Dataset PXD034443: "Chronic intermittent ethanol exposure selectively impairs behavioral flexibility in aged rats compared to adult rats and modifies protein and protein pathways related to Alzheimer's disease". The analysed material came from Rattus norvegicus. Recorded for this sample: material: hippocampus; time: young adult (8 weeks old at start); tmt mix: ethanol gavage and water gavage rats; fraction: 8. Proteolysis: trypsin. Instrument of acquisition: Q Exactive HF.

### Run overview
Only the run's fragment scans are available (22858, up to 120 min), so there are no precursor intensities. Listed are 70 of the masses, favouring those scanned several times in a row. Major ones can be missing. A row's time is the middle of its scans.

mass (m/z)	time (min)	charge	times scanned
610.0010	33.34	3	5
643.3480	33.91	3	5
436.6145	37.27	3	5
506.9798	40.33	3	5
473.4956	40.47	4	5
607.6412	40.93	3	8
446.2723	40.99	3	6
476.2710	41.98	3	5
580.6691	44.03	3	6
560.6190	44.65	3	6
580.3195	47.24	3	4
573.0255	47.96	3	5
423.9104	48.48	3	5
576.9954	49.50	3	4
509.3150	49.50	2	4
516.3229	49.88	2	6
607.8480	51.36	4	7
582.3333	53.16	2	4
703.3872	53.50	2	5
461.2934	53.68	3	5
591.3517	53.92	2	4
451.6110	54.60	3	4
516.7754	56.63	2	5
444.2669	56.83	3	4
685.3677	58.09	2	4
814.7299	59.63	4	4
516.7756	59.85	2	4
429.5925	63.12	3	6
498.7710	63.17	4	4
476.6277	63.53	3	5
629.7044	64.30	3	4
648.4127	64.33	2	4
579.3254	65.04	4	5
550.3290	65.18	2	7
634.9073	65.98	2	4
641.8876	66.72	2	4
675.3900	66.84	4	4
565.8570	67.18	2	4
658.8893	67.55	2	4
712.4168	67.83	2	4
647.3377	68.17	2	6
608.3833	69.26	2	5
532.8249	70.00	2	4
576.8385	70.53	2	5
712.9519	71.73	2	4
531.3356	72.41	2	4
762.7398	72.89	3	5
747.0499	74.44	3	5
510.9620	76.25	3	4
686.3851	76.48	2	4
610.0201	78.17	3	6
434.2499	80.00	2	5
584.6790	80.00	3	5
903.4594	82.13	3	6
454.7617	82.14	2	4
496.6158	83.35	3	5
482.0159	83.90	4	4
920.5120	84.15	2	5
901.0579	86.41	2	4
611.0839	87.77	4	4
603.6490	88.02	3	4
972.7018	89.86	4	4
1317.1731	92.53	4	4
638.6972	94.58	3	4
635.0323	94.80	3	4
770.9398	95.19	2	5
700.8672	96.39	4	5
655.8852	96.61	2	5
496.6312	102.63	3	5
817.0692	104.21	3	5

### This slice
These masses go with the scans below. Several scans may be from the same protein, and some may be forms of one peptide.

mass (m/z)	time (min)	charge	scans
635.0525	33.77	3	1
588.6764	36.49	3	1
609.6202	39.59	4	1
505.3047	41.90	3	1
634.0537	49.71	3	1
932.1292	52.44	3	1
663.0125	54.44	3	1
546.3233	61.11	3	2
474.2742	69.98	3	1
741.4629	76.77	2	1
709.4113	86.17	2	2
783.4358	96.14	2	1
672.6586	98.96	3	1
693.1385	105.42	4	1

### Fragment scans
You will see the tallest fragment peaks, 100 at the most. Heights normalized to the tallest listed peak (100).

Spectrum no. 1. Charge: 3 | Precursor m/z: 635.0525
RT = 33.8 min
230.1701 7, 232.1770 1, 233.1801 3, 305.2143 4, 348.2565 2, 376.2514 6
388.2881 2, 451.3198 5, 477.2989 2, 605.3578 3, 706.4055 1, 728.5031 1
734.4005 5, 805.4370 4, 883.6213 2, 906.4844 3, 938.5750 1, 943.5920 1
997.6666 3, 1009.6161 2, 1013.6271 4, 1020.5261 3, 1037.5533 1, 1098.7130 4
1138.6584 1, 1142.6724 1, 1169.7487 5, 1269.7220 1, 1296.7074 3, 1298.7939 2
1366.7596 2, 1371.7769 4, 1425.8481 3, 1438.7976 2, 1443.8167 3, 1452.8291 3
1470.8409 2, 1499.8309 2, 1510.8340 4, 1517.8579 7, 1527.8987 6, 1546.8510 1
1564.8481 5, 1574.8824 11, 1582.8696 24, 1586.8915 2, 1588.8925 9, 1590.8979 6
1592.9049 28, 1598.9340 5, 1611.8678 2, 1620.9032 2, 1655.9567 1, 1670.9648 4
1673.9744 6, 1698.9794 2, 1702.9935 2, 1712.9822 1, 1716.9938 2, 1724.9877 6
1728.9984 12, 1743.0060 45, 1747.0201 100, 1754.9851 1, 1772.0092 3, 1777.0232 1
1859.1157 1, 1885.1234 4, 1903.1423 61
Fragment assignments:
451.3198 y1+ +K[TMTpro]
883.6213 y2+ +K[TMTpro]
997.6666 y3+ +N
1098.7130 y4+ +T
1169.7487 y5+ +A
1298.7939 y6+ +E
1527.8987 y8+ +TQ
376.2514 b1+ +[TMTpro]-A
477.2989 b2+ +T
605.3578 b3+ +Q
734.4005 b4+ +E
805.4370 b5+ +A
906.4844 b6+ +T
1020.5261 b7+ +N
1452.8291 b8+ +K[TMTpro]
348.2565 a1+
706.4055 a4+
1903.1423 prec+
305.2143 cleaved tag
Peptide: [TMTpro]-ATQEATNK[TMTpro]K[TMTpro], 90%
From: Phosphatidylinositol transfer protein, cytoplasmic 1 (Pitpnc1, A0A8I6A182)

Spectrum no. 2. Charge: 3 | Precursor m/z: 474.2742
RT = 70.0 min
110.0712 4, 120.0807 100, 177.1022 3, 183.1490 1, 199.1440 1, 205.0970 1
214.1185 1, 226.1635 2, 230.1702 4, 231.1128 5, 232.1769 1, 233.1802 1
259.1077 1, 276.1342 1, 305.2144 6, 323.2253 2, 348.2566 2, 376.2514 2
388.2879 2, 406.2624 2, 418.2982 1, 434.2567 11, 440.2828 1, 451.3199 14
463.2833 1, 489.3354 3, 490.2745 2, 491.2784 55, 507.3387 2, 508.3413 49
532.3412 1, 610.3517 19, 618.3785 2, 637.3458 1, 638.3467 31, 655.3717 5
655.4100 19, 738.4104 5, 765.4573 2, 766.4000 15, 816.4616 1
Fragment assignments:
451.3199 y1+ +K[TMTpro]
226.1635 y1++
508.3413 y2+ +G
655.4100 y3+ +F
434.2567 b1+ +[TMTpro]-E
491.2784 b2+ +G
638.3467 b3+ +F
766.4000 b4+ +Q
765.4573 y4-H2O+
406.2624 a1+
463.2833 a2+
610.3517 a3+
738.4104 a4+
177.1022 int. GF-CO
205.0970 int. GF
276.1342 int. FQ
120.0807 imm(F)
305.2144 cleaved tag
Peptide: [TMTpro]-EGFQFGK[TMTpro], 99%
From: E3 SUMO-protein ligase RanBP2 (Ranbp2, A0A8I5YC36)

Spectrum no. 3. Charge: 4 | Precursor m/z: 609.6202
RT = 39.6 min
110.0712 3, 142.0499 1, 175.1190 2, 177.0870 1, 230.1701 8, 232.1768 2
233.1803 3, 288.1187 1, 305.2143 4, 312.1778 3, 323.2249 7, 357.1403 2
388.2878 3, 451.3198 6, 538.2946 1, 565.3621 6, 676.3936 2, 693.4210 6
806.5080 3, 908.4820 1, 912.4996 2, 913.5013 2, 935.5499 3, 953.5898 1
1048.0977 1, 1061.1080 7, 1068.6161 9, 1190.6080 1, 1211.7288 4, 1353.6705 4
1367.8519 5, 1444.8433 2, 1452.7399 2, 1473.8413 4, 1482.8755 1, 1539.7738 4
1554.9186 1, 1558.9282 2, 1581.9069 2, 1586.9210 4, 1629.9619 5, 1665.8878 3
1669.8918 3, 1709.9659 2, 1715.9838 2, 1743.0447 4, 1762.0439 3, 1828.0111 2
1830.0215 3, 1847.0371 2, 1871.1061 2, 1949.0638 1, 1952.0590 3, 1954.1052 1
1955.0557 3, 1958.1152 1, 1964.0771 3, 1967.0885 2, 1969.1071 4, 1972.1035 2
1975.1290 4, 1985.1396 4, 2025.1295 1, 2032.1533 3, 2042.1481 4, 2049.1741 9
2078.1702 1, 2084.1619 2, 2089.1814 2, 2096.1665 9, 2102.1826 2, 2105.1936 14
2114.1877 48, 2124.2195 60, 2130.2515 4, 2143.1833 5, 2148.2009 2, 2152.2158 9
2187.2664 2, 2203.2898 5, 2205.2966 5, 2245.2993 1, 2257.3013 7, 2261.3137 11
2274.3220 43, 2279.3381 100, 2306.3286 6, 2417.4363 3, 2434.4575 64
Fragment assignments:
451.3198 y1+ +K[TMTpro]
565.3621 y2+ +N
693.4210 y3+ +Q
806.5080 y4+ +I
935.5499 y5+ +E
1367.8519 y6+ +K[TMTpro]
1482.8755 y7+ +D
953.5898 b3+ +[TMTpro]-SK[TMTpro]E
1068.6161 b4+ +D
1629.9619 b6+ +K[TMTpro]E
1743.0447 b7+ +I
1871.1061 b8+ +Q
1985.1396 b9+ +N
676.3936 y3-NH3+
305.2143 cleaved tag
Peptide: [TMTpro]-SK[TMTpro]EDK[TMTpro]EIQNK[TMTpro], 90%
From: RNA uridylyltransferase (Tut7, A0A8I6GE00)

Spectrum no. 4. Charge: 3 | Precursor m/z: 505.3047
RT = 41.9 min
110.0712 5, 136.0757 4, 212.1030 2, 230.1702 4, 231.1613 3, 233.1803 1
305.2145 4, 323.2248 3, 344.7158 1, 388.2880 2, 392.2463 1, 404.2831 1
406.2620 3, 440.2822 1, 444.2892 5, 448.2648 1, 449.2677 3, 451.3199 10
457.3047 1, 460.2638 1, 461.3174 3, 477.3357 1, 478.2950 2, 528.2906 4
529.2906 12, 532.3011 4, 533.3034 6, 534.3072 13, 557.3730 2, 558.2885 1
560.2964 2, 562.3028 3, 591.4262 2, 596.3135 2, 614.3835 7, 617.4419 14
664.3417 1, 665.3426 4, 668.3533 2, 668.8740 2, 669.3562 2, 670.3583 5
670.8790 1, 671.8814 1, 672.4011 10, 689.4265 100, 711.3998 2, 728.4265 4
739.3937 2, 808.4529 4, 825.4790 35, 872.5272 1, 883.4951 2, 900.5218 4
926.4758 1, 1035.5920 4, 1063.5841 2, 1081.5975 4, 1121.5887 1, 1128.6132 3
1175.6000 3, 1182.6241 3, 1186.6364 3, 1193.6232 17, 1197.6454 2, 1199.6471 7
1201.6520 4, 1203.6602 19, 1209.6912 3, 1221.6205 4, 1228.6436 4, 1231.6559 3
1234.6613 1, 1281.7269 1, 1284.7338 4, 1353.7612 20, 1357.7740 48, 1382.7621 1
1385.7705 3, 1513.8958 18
Fragment assignments:
451.3199 y1+ +K[TMTpro]
614.3835 y2+ +Y
728.4265 y3+ +N
825.4790 y4+ +P
461.3174 b1+ +[TMTpro]-R
231.1613 b1++
689.4265 b3+ +ID
900.5218 b5+ +PN
1063.5841 b6+ +Y
532.3011 b6++
711.3998 y3-NH3+
808.4529 y4-NH3+
557.3730 b2-NH3+
672.4011 b3-NH3+
883.4951 b5-NH3+
872.5272 a5+
1035.5920 a6+
1513.8958 prec+
136.0757 imm(Y)
305.2145 cleaved tag
Peptide: [TMTpro]-RIDPNYK[TMTpro], 99%
From: DDHD domain containing 2 (Ddhd2, D3ZJ91)

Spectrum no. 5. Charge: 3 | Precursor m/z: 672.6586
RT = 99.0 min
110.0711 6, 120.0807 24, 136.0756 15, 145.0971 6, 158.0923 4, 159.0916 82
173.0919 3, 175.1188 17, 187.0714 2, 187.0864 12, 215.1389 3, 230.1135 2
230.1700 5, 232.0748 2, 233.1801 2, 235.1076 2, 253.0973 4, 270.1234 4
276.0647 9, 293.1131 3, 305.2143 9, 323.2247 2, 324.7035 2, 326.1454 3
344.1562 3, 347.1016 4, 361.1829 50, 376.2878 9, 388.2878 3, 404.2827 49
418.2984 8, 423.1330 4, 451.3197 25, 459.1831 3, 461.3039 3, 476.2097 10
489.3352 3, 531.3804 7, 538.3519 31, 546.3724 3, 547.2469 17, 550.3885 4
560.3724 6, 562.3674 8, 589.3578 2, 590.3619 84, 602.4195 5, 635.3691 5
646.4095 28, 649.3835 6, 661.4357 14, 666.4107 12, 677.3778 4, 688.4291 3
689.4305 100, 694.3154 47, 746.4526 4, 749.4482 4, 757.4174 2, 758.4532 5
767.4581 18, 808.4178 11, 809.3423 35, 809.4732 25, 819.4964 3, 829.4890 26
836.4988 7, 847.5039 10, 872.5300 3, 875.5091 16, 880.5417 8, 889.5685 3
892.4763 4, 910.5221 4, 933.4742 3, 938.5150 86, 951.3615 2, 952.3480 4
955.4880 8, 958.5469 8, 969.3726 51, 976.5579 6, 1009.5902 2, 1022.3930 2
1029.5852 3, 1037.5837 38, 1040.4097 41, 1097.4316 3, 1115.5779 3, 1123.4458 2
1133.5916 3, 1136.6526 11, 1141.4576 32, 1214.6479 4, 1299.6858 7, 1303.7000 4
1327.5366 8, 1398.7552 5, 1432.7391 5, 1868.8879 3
Fragment assignments:
175.1188 y1+ +R
361.1829 y3+ +GE
476.2097 y4+ +D
547.2469 y5+ +A
694.3154 y6+ +F
809.3423 y7+ +D
969.3726 y8+ +C[Carbamidomethyl]
1040.4097 y9+ +A
1141.4576 y10+ +T
1327.5366 y11+ +W
404.2827 b1+ +[TMTpro]-V
590.3619 b2+ +W
689.4305 b3+ +V
875.5091 b4+ +W
976.5579 b5+ +T
158.0923 y1-NH3+
344.1562 y3-NH3+
459.1831 y4-NH3+
951.3615 y8-H2O+
952.3480 y8-NH3+
1022.3930 y9-H2O+
1123.4458 y10-H2O+
958.5469 b5-H2O+
1029.5852 b6-H2O+
376.2878 a1+
562.3674 a2+
661.4357 a3+
145.0971 int. TA-CO
173.0919 int. TA
187.0714 int. AD
232.0748 int. AC[Carbamidomethyl]
276.0647 int. C[Carbamidomethyl]D
347.1016 int. AC[Carbamidomethyl]D
423.1330 int. C[Carbamidomethyl]DF
120.0807 imm(F)
159.0916 imm(W)
305.2143 cleaved tag
Peptide: [TMTpro]-VWVWTAC[Carbamidomethyl]DFADGER, 99%
From: E3 SUMO-protein ligase RanBP2 (Ranbp2, A0A8I5YC36)
Likely interfering peptide: [TMTpro]-ILDYEVVLTQSK[TMTpro] (3+), giving y1+ 451.3197, b2+ 531.3804, y2+ 538.3519, b3+ 646.4095, y3+ 666.4107, y4+ 767.4581, b4+ 809.4732, y5+ 880.5417, b5+ 938.5150, b6+ 1037.5837, b7+ 1136.6526

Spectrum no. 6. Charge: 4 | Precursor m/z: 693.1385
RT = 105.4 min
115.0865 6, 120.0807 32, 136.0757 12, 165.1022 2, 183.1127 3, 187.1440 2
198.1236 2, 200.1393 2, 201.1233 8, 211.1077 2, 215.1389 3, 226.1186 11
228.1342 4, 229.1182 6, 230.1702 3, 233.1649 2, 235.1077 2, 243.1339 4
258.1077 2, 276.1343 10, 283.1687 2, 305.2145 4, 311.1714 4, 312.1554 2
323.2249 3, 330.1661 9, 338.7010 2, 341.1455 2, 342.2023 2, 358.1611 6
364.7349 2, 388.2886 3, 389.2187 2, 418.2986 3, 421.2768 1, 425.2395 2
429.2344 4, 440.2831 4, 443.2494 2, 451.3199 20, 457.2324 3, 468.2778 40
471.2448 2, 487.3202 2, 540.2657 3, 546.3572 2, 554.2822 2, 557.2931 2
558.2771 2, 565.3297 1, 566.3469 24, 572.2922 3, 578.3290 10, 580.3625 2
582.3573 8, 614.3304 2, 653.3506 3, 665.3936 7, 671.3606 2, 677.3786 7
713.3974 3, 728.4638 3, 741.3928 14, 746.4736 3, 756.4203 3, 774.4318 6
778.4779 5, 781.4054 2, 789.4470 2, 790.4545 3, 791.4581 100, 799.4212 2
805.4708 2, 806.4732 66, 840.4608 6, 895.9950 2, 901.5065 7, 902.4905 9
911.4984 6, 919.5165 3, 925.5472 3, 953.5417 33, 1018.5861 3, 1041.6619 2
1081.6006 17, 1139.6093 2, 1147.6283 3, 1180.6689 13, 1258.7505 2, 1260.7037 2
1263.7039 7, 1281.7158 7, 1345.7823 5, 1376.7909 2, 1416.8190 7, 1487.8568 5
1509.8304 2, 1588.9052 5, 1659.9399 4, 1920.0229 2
Fragment assignments:
451.3199 y1+ +K[TMTpro]
566.3469 y2+ +D
791.4581 y4+ +PQ
919.5165 y5+ +Q
1018.5861 y6+ +V
1147.6283 y7+ +E
1260.7037 y8+ +I
468.2778 b1+ +[TMTpro]-Y
565.3297 b2+ +P
806.4732 b4+ +QL
953.5417 b5+ +F
1081.6006 b6+ +Q
1180.6689 b7+ +V
1281.7158 b8+ +T
1509.8304 b10+ +LD
677.3786 y3-NH3+
338.7010 y3-H2O++
774.4318 y4-NH3+
901.5065 y5-H2O+
902.4905 y5-NH3+
789.4470 b4-NH3+
1263.7039 b8-H2O+
1376.7909 b9-H2O+
440.2831 a1+
665.3936 a3+
778.4779 a4+
925.5472 a5+
183.1127 int. VT-H2O
187.1440 int. TL-CO
198.1236 int. PQ-CO
200.1393 int. QV-CO
201.1233 int. VT
215.1389 int. TL
226.1186 int. PQ
228.1342 int. QV
229.1182 int. LD
243.1339 int. IE
276.1343 int. FQ
312.1554 int. TLD-H2O
330.1661 int. TLD
341.1455 int. PQD
342.2023 int. LDI
358.1611 int. DIE
389.2187 int. QLF
429.2344 int. VTLD
443.2494 int. TLDI
457.2324 int. DIEV
471.2448 int. LDIE
614.3304 int. PQLFQ
713.3974 int. PQLFQV
120.0807 imm(F)
136.0757 imm(Y)
305.2145 cleaved tag
Peptide: [TMTpro]-YPQLFQVTLDIEVQPQDK[TMTpro], 99%
From: Auxilin (Dnajc6, A0A0G2JY26)

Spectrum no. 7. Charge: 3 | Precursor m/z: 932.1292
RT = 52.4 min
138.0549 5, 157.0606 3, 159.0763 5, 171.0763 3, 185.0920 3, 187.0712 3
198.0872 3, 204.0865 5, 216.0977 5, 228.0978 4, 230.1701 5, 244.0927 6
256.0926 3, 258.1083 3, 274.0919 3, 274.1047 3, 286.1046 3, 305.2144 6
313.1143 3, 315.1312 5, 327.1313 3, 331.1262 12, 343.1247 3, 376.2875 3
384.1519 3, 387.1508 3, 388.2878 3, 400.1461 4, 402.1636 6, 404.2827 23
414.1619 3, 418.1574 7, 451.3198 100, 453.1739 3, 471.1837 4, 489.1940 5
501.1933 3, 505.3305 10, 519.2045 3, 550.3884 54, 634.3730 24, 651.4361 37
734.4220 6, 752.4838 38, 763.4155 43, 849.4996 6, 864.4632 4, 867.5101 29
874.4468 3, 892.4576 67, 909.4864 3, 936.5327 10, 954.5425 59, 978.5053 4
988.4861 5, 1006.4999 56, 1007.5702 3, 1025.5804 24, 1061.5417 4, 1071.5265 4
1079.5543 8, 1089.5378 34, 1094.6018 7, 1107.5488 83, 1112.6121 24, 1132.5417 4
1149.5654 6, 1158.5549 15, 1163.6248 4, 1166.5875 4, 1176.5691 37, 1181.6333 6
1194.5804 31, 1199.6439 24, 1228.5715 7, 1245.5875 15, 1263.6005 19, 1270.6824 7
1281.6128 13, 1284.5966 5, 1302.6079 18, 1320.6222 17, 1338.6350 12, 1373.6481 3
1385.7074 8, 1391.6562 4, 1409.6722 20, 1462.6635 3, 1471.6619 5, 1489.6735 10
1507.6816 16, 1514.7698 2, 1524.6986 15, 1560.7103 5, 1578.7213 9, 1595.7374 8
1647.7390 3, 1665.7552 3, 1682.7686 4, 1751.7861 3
Fragment assignments:
451.3198 y1+ +K[TMTpro]
550.3884 y2+ +V
651.4361 y3+ +T
752.4838 y4+ +T
867.5101 y5+ +D
954.5425 y6+ +S
1025.5804 y7+ +A
1112.6121 y8+ +S
1199.6439 y9+ +S
1270.6824 y10+ +A
1385.7074 y11+ +D
404.2827 b1+ +[TMTpro]-V
505.3305 b2+ +T
634.3730 b3+ +E
763.4155 b4+ +E
892.4576 b5+ +E
1006.4999 b6+ +N
1107.5488 b7+ +T
1194.5804 b8+ +S
1281.6128 b9+ +S
1338.6350 b10+ +G
1409.6722 b11+ +A
1524.6986 b12+ +D
1595.7374 b13+ +A
1682.7686 b14+ +S
849.4996 y5-H2O+
936.5327 y6-H2O+
1007.5702 y7-H2O+
1094.6018 y8-H2O+
1181.6333 y9-H2O+
874.4468 b5-H2O+
988.4861 b6-H2O+
1089.5378 b7-H2O+
1176.5691 b8-H2O+
1263.6005 b9-H2O+
1320.6222 b10-H2O+
1391.6562 b11-H2O+
1507.6816 b12-NH3+
1578.7213 b13-NH3+
1665.7552 b14-NH3+
1751.7861 b15-H2O+
376.2875 a1+
864.4632 a5+
978.5053 a6+
1079.5543 a7+
1166.5875 a8+
159.0763 int. AS
187.0712 int. AD
198.0872 int. NT-H2O
216.0977 int. NT
244.0927 int. EN
256.0926 int. DAS-H2O
258.1083 int. ADA
274.1047 int. DAS
315.1312 int. GADA
331.1262 int. SGAD
305.2144 cleaved tag
Peptide: [TMTpro]-VTEEENTSSGADASSASDTTVK[TMTpro], 99%
From: E3 SUMO-protein ligase RanBP2 (Ranbp2, A0A8I5YC36)

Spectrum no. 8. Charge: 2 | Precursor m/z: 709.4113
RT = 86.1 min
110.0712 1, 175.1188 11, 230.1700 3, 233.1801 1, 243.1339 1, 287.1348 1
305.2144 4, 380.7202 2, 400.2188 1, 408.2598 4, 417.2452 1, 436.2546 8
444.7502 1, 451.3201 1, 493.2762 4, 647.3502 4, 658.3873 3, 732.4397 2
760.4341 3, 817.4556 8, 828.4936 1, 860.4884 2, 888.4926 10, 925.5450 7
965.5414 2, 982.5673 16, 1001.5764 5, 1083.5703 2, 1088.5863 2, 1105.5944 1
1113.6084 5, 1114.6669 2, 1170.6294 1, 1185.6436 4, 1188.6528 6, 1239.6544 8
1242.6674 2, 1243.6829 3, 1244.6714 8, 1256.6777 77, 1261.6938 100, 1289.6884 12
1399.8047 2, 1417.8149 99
Fragment assignments:
175.1188 y1+ +R
417.2452 y3+ +LE
658.3873 y6+ +GAI
828.4936 y8+ +GI
925.5450 y9+ +P
982.5673 y10+ +G
436.2546 b1+ +[TMTpro]-M
493.2762 b2+ +G
647.3502 b4+ +PG
760.4341 b5+ +I
817.4556 b6+ +G
888.4926 b7+ +A
1001.5764 b8+ +I
1114.6669 b9+ +L
287.1348 y2-NH3+
400.2188 y3-NH3+
965.5414 y10-NH3+
408.2598 a1+
732.4397 a5+
1417.8149 prec+
305.2144 cleaved tag
Peptide: [TMTpro]-MGPGIGAILER, 99%
From: Myelin expression factor 2 (Myef2, A0A0G2K402)

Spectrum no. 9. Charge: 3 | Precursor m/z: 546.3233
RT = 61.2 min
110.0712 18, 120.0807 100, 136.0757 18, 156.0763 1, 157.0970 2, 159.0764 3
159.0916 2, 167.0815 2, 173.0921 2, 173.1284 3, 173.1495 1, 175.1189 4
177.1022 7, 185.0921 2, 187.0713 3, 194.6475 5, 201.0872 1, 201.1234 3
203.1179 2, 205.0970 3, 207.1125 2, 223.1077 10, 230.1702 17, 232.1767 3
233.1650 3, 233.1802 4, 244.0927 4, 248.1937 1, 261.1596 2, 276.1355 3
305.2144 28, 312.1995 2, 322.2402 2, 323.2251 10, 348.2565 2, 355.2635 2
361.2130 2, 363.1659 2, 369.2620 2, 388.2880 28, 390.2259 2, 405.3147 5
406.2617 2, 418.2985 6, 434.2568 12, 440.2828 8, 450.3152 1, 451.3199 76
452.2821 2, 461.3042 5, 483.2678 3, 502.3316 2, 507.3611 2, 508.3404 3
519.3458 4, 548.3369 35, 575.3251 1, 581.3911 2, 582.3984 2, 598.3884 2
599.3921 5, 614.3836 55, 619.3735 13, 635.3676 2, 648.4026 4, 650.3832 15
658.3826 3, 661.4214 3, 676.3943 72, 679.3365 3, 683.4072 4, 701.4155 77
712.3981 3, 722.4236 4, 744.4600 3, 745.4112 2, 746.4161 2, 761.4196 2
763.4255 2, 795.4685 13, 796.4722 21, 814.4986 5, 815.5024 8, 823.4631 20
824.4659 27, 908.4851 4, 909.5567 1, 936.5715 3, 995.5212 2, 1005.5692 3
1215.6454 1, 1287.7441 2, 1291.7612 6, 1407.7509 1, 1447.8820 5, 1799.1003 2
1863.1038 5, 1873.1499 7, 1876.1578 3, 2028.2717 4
Fragment assignments:
451.3199 y1+ +K[TMTpro]
614.3836 y2+ +Y
701.4155 y3+ +S
814.4986 y4+ +L
548.3369 b2+ +K[TMTpro]D
619.3735 b3+ +A
676.3943 b4+ +G
823.4631 b5+ +F
683.4072 y3-H2O+
658.3826 b4-H2O+
1005.5692 b7-H2O+
405.3147 a1+
648.4026 a4+
795.4685 a5+
159.0764 int. DA-CO
173.1284 int. LS-CO
177.1022 int. GF-CO
187.0713 int. DA
201.1234 int. LS
205.0970 int. GF
233.1650 int. FL-CO
244.0927 int. DAG
261.1596 int. FL
276.1355 int. AGF
120.0807 imm(F)
136.0757 imm(Y)
305.2144 cleaved tag
Peptide: K[TMTpro]DAGFLSYK[TMTpro], 98%
From: Contactin associated protein 2 (Cntnap2, A0A8I6GH02)

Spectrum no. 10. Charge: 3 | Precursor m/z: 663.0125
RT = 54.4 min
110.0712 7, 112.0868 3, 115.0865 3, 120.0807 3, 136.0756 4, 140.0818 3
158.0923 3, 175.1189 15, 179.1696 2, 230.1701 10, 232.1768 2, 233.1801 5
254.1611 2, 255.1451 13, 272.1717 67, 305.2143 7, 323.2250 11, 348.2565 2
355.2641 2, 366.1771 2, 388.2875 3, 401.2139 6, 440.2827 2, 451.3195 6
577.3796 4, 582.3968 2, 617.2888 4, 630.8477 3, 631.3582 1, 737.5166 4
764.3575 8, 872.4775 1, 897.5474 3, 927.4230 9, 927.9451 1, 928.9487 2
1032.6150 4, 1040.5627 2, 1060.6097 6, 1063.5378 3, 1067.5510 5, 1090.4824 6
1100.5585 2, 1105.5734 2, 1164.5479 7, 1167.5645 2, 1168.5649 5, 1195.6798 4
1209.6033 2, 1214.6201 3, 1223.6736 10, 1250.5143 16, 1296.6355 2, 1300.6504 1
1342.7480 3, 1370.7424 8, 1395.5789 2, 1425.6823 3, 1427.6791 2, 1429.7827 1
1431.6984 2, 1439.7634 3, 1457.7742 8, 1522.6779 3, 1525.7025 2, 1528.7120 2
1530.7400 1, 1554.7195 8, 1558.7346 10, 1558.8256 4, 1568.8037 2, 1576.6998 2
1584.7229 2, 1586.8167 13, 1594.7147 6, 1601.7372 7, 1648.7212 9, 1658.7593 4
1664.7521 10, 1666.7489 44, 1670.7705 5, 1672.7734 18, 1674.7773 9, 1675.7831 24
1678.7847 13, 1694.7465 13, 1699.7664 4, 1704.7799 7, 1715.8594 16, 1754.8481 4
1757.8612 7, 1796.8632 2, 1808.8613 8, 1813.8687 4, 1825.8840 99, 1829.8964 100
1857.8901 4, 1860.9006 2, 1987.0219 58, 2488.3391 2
Fragment assignments:
175.1189 y1+ +R
272.1717 y2+ +P
401.2139 y3+ +E
617.2888 y5+ +SE
764.3575 y6+ +F
927.4230 y7+ +Y
1090.4824 y8+ +Y
1250.5143 y9+ +C[Carbamidomethyl]
737.5166 b1+ +[TMTpro]-K[TMTpro]
897.5474 b2+ +C[Carbamidomethyl]
1060.6097 b3+ +Y
1223.6736 b4+ +Y
1370.7424 b5+ +F
1457.7742 b6+ +S
1586.8167 b7+ +E
1715.8594 b8+ +E
158.0923 y1-NH3+
254.1611 y2-H2O+
255.1451 y2-NH3+
1439.7634 b6-H2O+
1568.8037 b7-H2O+
1032.6150 a3+
1195.6798 a4+
1342.7480 a5+
1429.7827 a6+
1558.8256 a7+
1987.0219 prec+
112.0868 imm(R-NH3)
120.0807 imm(F)
136.0756 imm(Y)
305.2143 cleaved tag
Peptide: [TMTpro]-K[TMTpro]C[Carbamidomethyl]YYFSEEPR, 99%
From: C-type lectin domain family 2 member L (Clec2l, Q0ZCA7)

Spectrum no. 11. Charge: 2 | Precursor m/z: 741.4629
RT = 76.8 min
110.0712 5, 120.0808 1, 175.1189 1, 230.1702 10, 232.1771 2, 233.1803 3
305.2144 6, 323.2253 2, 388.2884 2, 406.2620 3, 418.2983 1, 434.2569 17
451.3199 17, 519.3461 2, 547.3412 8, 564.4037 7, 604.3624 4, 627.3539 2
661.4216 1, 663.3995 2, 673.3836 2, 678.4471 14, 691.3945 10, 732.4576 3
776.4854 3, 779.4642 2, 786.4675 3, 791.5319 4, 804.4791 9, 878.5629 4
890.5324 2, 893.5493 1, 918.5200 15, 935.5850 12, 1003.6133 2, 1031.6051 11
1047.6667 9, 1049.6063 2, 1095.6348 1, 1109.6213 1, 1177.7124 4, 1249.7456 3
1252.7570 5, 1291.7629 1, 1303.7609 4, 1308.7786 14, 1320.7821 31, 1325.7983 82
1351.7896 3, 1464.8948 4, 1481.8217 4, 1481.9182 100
Fragment assignments:
451.3199 y1+ +K[TMTpro]
564.4037 y2+ +L
678.4471 y3+ +N
791.5319 y4+ +I
878.5629 y5+ +S
935.5850 y6+ +G
434.2569 b1+ +[TMTpro]-E
547.3412 b2+ +I
604.3624 b3+ +G
691.3945 b4+ +S
804.4791 b5+ +I
918.5200 b6+ +N
1031.6051 b7+ +L
661.4216 y3-NH3+
673.3836 b4-H2O+
786.4675 b5-H2O+
406.2620 a1+
519.3461 a2+
663.3995 a4+
776.4854 a5+
890.5324 a6+
1003.6133 a7+
732.4576 prec-H2O++
1481.9182 prec+
305.2144 cleaved tag
Peptide: [TMTpro]-EIGSINLK[TMTpro], 99%
From: SEC63 homolog, protein translocation regulator (Sec63, A0A8I5ZYJ9)

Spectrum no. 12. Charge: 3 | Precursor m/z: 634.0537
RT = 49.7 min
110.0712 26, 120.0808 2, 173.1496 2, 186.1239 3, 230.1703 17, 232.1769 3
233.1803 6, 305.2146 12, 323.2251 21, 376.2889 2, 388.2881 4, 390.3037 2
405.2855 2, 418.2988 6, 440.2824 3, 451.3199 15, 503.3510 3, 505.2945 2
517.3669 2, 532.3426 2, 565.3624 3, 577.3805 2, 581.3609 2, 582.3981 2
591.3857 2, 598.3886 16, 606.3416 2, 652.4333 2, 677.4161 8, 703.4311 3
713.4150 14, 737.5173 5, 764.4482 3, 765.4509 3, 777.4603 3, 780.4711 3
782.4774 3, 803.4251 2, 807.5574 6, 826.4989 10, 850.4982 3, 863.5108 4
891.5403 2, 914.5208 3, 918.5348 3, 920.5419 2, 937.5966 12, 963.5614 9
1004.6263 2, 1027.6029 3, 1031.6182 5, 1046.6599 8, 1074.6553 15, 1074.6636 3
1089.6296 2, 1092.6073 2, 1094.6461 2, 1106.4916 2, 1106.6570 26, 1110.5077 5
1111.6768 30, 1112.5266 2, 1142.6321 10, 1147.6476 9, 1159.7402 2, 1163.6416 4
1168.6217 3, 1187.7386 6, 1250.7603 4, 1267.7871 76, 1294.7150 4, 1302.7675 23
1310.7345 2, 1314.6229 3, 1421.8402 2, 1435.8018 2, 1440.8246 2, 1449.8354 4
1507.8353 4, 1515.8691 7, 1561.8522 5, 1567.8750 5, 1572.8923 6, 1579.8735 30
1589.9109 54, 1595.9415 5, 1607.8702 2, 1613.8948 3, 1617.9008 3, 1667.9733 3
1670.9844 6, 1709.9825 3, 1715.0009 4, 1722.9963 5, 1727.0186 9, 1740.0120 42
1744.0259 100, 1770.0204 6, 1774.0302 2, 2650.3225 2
Fragment assignments:
451.3199 y1+ +K[TMTpro]
598.3886 y2+ +F
713.4150 y3+ +D
826.4989 y4+ +L
963.5614 y5+ +H
1092.6073 y6+ +E
1163.6416 y7+ +A
737.5173 b1+ +[TMTpro]-K[TMTpro]
937.5966 b3+ +AE
1074.6553 b4+ +H
1187.7386 b5+ +L
1302.7675 b6+ +D
1449.8354 b7+ +F
581.3609 y2-NH3+
1046.6599 a4+
1159.7402 a5+
1421.8402 a7+
110.0712 imm(H)
120.0808 imm(F)
305.2146 cleaved tag
Peptide: [TMTpro]-K[TMTpro]AEHLDFK[TMTpro], 99%
From: E3 SUMO-protein ligase RanBP2 (Ranbp2, A0A8I5YC36)

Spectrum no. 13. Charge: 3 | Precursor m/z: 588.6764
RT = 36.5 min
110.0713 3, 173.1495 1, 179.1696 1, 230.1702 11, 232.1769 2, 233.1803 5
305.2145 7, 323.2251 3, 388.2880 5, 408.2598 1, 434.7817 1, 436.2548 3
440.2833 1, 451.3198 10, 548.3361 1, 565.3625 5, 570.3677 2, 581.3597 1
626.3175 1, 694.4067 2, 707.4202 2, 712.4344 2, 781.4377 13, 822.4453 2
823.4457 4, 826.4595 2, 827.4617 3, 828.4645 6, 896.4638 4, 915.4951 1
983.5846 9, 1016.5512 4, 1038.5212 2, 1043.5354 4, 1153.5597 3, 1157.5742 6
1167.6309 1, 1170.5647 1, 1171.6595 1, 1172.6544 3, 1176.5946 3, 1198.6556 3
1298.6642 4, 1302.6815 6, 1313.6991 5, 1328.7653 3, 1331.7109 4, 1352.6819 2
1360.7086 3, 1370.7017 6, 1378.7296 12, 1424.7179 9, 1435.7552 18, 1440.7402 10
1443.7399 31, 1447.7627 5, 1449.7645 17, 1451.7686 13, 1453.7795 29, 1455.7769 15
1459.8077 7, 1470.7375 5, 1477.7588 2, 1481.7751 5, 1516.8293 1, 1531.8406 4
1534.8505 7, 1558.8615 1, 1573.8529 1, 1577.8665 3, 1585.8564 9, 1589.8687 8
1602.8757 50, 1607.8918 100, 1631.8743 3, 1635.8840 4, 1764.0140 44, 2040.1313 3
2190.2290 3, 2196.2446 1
Fragment assignments:
451.3198 y1+ +K[TMTpro]
565.3625 y2+ +N
694.4067 y3+ +E
781.4377 y4+ +S
896.4638 y5+ +D
1328.7653 y6+ +K[TMTpro]
436.2548 b1+ +[TMTpro]-M
434.7817 b2++ +K[TMTpro]
983.5846 b3+ +D
1313.6991 b6+ +SEN
548.3361 y2-NH3+
408.2598 a1+
1764.0140 prec+
305.2145 cleaved tag
Peptide: [TMTpro]-MK[TMTpro]DSENK[TMTpro], 90%
From: Auxilin (Dnajc6, A0A0G2JY26)

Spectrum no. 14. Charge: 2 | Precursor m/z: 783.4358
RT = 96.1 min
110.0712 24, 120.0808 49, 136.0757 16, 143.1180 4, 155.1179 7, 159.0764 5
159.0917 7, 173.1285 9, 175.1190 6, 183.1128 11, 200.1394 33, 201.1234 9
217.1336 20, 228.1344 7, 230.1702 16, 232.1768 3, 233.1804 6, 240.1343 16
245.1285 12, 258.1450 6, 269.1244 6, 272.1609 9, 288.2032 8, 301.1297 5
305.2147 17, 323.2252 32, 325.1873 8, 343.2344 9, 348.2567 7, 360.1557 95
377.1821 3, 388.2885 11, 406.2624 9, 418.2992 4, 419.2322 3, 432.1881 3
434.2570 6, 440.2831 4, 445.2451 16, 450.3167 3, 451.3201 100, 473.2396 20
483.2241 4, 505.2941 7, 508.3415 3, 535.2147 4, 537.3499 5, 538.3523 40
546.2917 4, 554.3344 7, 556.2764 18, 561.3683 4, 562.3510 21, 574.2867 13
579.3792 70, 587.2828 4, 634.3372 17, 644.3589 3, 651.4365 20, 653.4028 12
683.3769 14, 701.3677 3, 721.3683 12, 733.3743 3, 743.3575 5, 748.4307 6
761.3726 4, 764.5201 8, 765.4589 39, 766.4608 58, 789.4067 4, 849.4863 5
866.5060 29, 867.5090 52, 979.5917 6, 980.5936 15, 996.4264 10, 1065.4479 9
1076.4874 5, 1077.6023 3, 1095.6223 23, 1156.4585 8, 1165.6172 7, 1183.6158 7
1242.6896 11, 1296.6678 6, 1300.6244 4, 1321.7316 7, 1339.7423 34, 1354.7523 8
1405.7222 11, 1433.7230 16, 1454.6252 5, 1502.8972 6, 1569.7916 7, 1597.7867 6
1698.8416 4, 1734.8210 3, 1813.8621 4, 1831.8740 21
Fragment assignments:
451.3201 y1+ +K[TMTpro]
579.3792 y2+ +Q
765.4589 y3+ +W
866.5060 y4+ +T
979.5917 y5+ +L
228.1344 b2+ +NL
325.1873 b3+ +P
587.2828 b5+ +FD
561.3683 y2-H2O+
562.3510 y2-NH3+
748.4307 y3-NH3+
849.4863 y4-NH3+
200.1394 a2+
360.1557 int. PFD
473.2396 int. LPFD
574.2867 int. PFDLT
120.0808 imm(F)
159.0917 imm(W)
305.2147 cleaved tag
Peptide: NLPFDLTWQK[TMTpro], 99%
From: Myelin expression factor 2 (Myef2, A0A0G2K402)

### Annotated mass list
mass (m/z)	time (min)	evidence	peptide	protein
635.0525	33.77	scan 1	[TMTpro]-ATQEATNK[TMTpro]K[TMTpro]	Pitpnc1
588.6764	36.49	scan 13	[TMTpro]-MK[TMTpro]DSENK[TMTpro]	Dnajc6
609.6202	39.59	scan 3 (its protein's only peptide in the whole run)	[TMTpro]-SK[TMTpro]EDK[TMTpro]EIQNK[TMTpro]	Tut7 (rests on one peptide)
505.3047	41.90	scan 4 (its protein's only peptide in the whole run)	[TMTpro]-RIDPNYK[TMTpro]	Ddhd2 (rests on one peptide)
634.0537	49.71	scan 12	[TMTpro]-K[TMTpro]AEHLDFK[TMTpro]	Ranbp2
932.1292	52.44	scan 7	[TMTpro]-VTEEENTSSGADASSASDTTVK[TMTpro]	Ranbp2
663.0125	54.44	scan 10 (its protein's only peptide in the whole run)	[TMTpro]-K[TMTpro]C[Carbamidomethyl]YYFSEEPR	Clec2l (rests on one peptide)
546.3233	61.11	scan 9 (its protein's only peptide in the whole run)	K[TMTpro]DAGFLSYK[TMTpro]	Cntnap2 (rests on one peptide)
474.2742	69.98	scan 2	[TMTpro]-EGFQFGK[TMTpro]	Ranbp2
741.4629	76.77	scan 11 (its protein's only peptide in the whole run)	[TMTpro]-EIGSINLK[TMTpro]	Sec63 (rests on one peptide)
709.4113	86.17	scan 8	[TMTpro]-MGPGIGAILER	Myef2
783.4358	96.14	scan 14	NLPFDLTWQK[TMTpro]	Myef2
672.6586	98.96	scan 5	[TMTpro]-VWVWTAC[Carbamidomethyl]DFADGER	Ranbp2
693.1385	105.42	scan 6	[TMTpro]-YPQLFQVTLDIEVQPQDK[TMTpro]	Dnajc6

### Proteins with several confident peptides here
- Scans 2, 5, 7 and 12: 4 peptides of E3 SUMO-protein ligase RanBP2 (Ranbp2, A0A8I5YC36). These scans cover residues 1833-1839, 2066-2087, 2276-2289 and 3068-3075 of its 3114 residues.
- Scans 6 and 13: 2 peptides of Auxilin (Dnajc6, A0A0G2JY26). These scans cover residues 26-32 and 378-395 of its 938 residues.
- Scans 8 and 14: 2 peptides of Myelin expression factor 2 (Myef2, A0A0G2K402). These scans cover residues 478-488 and 520-529 of its 591 residues.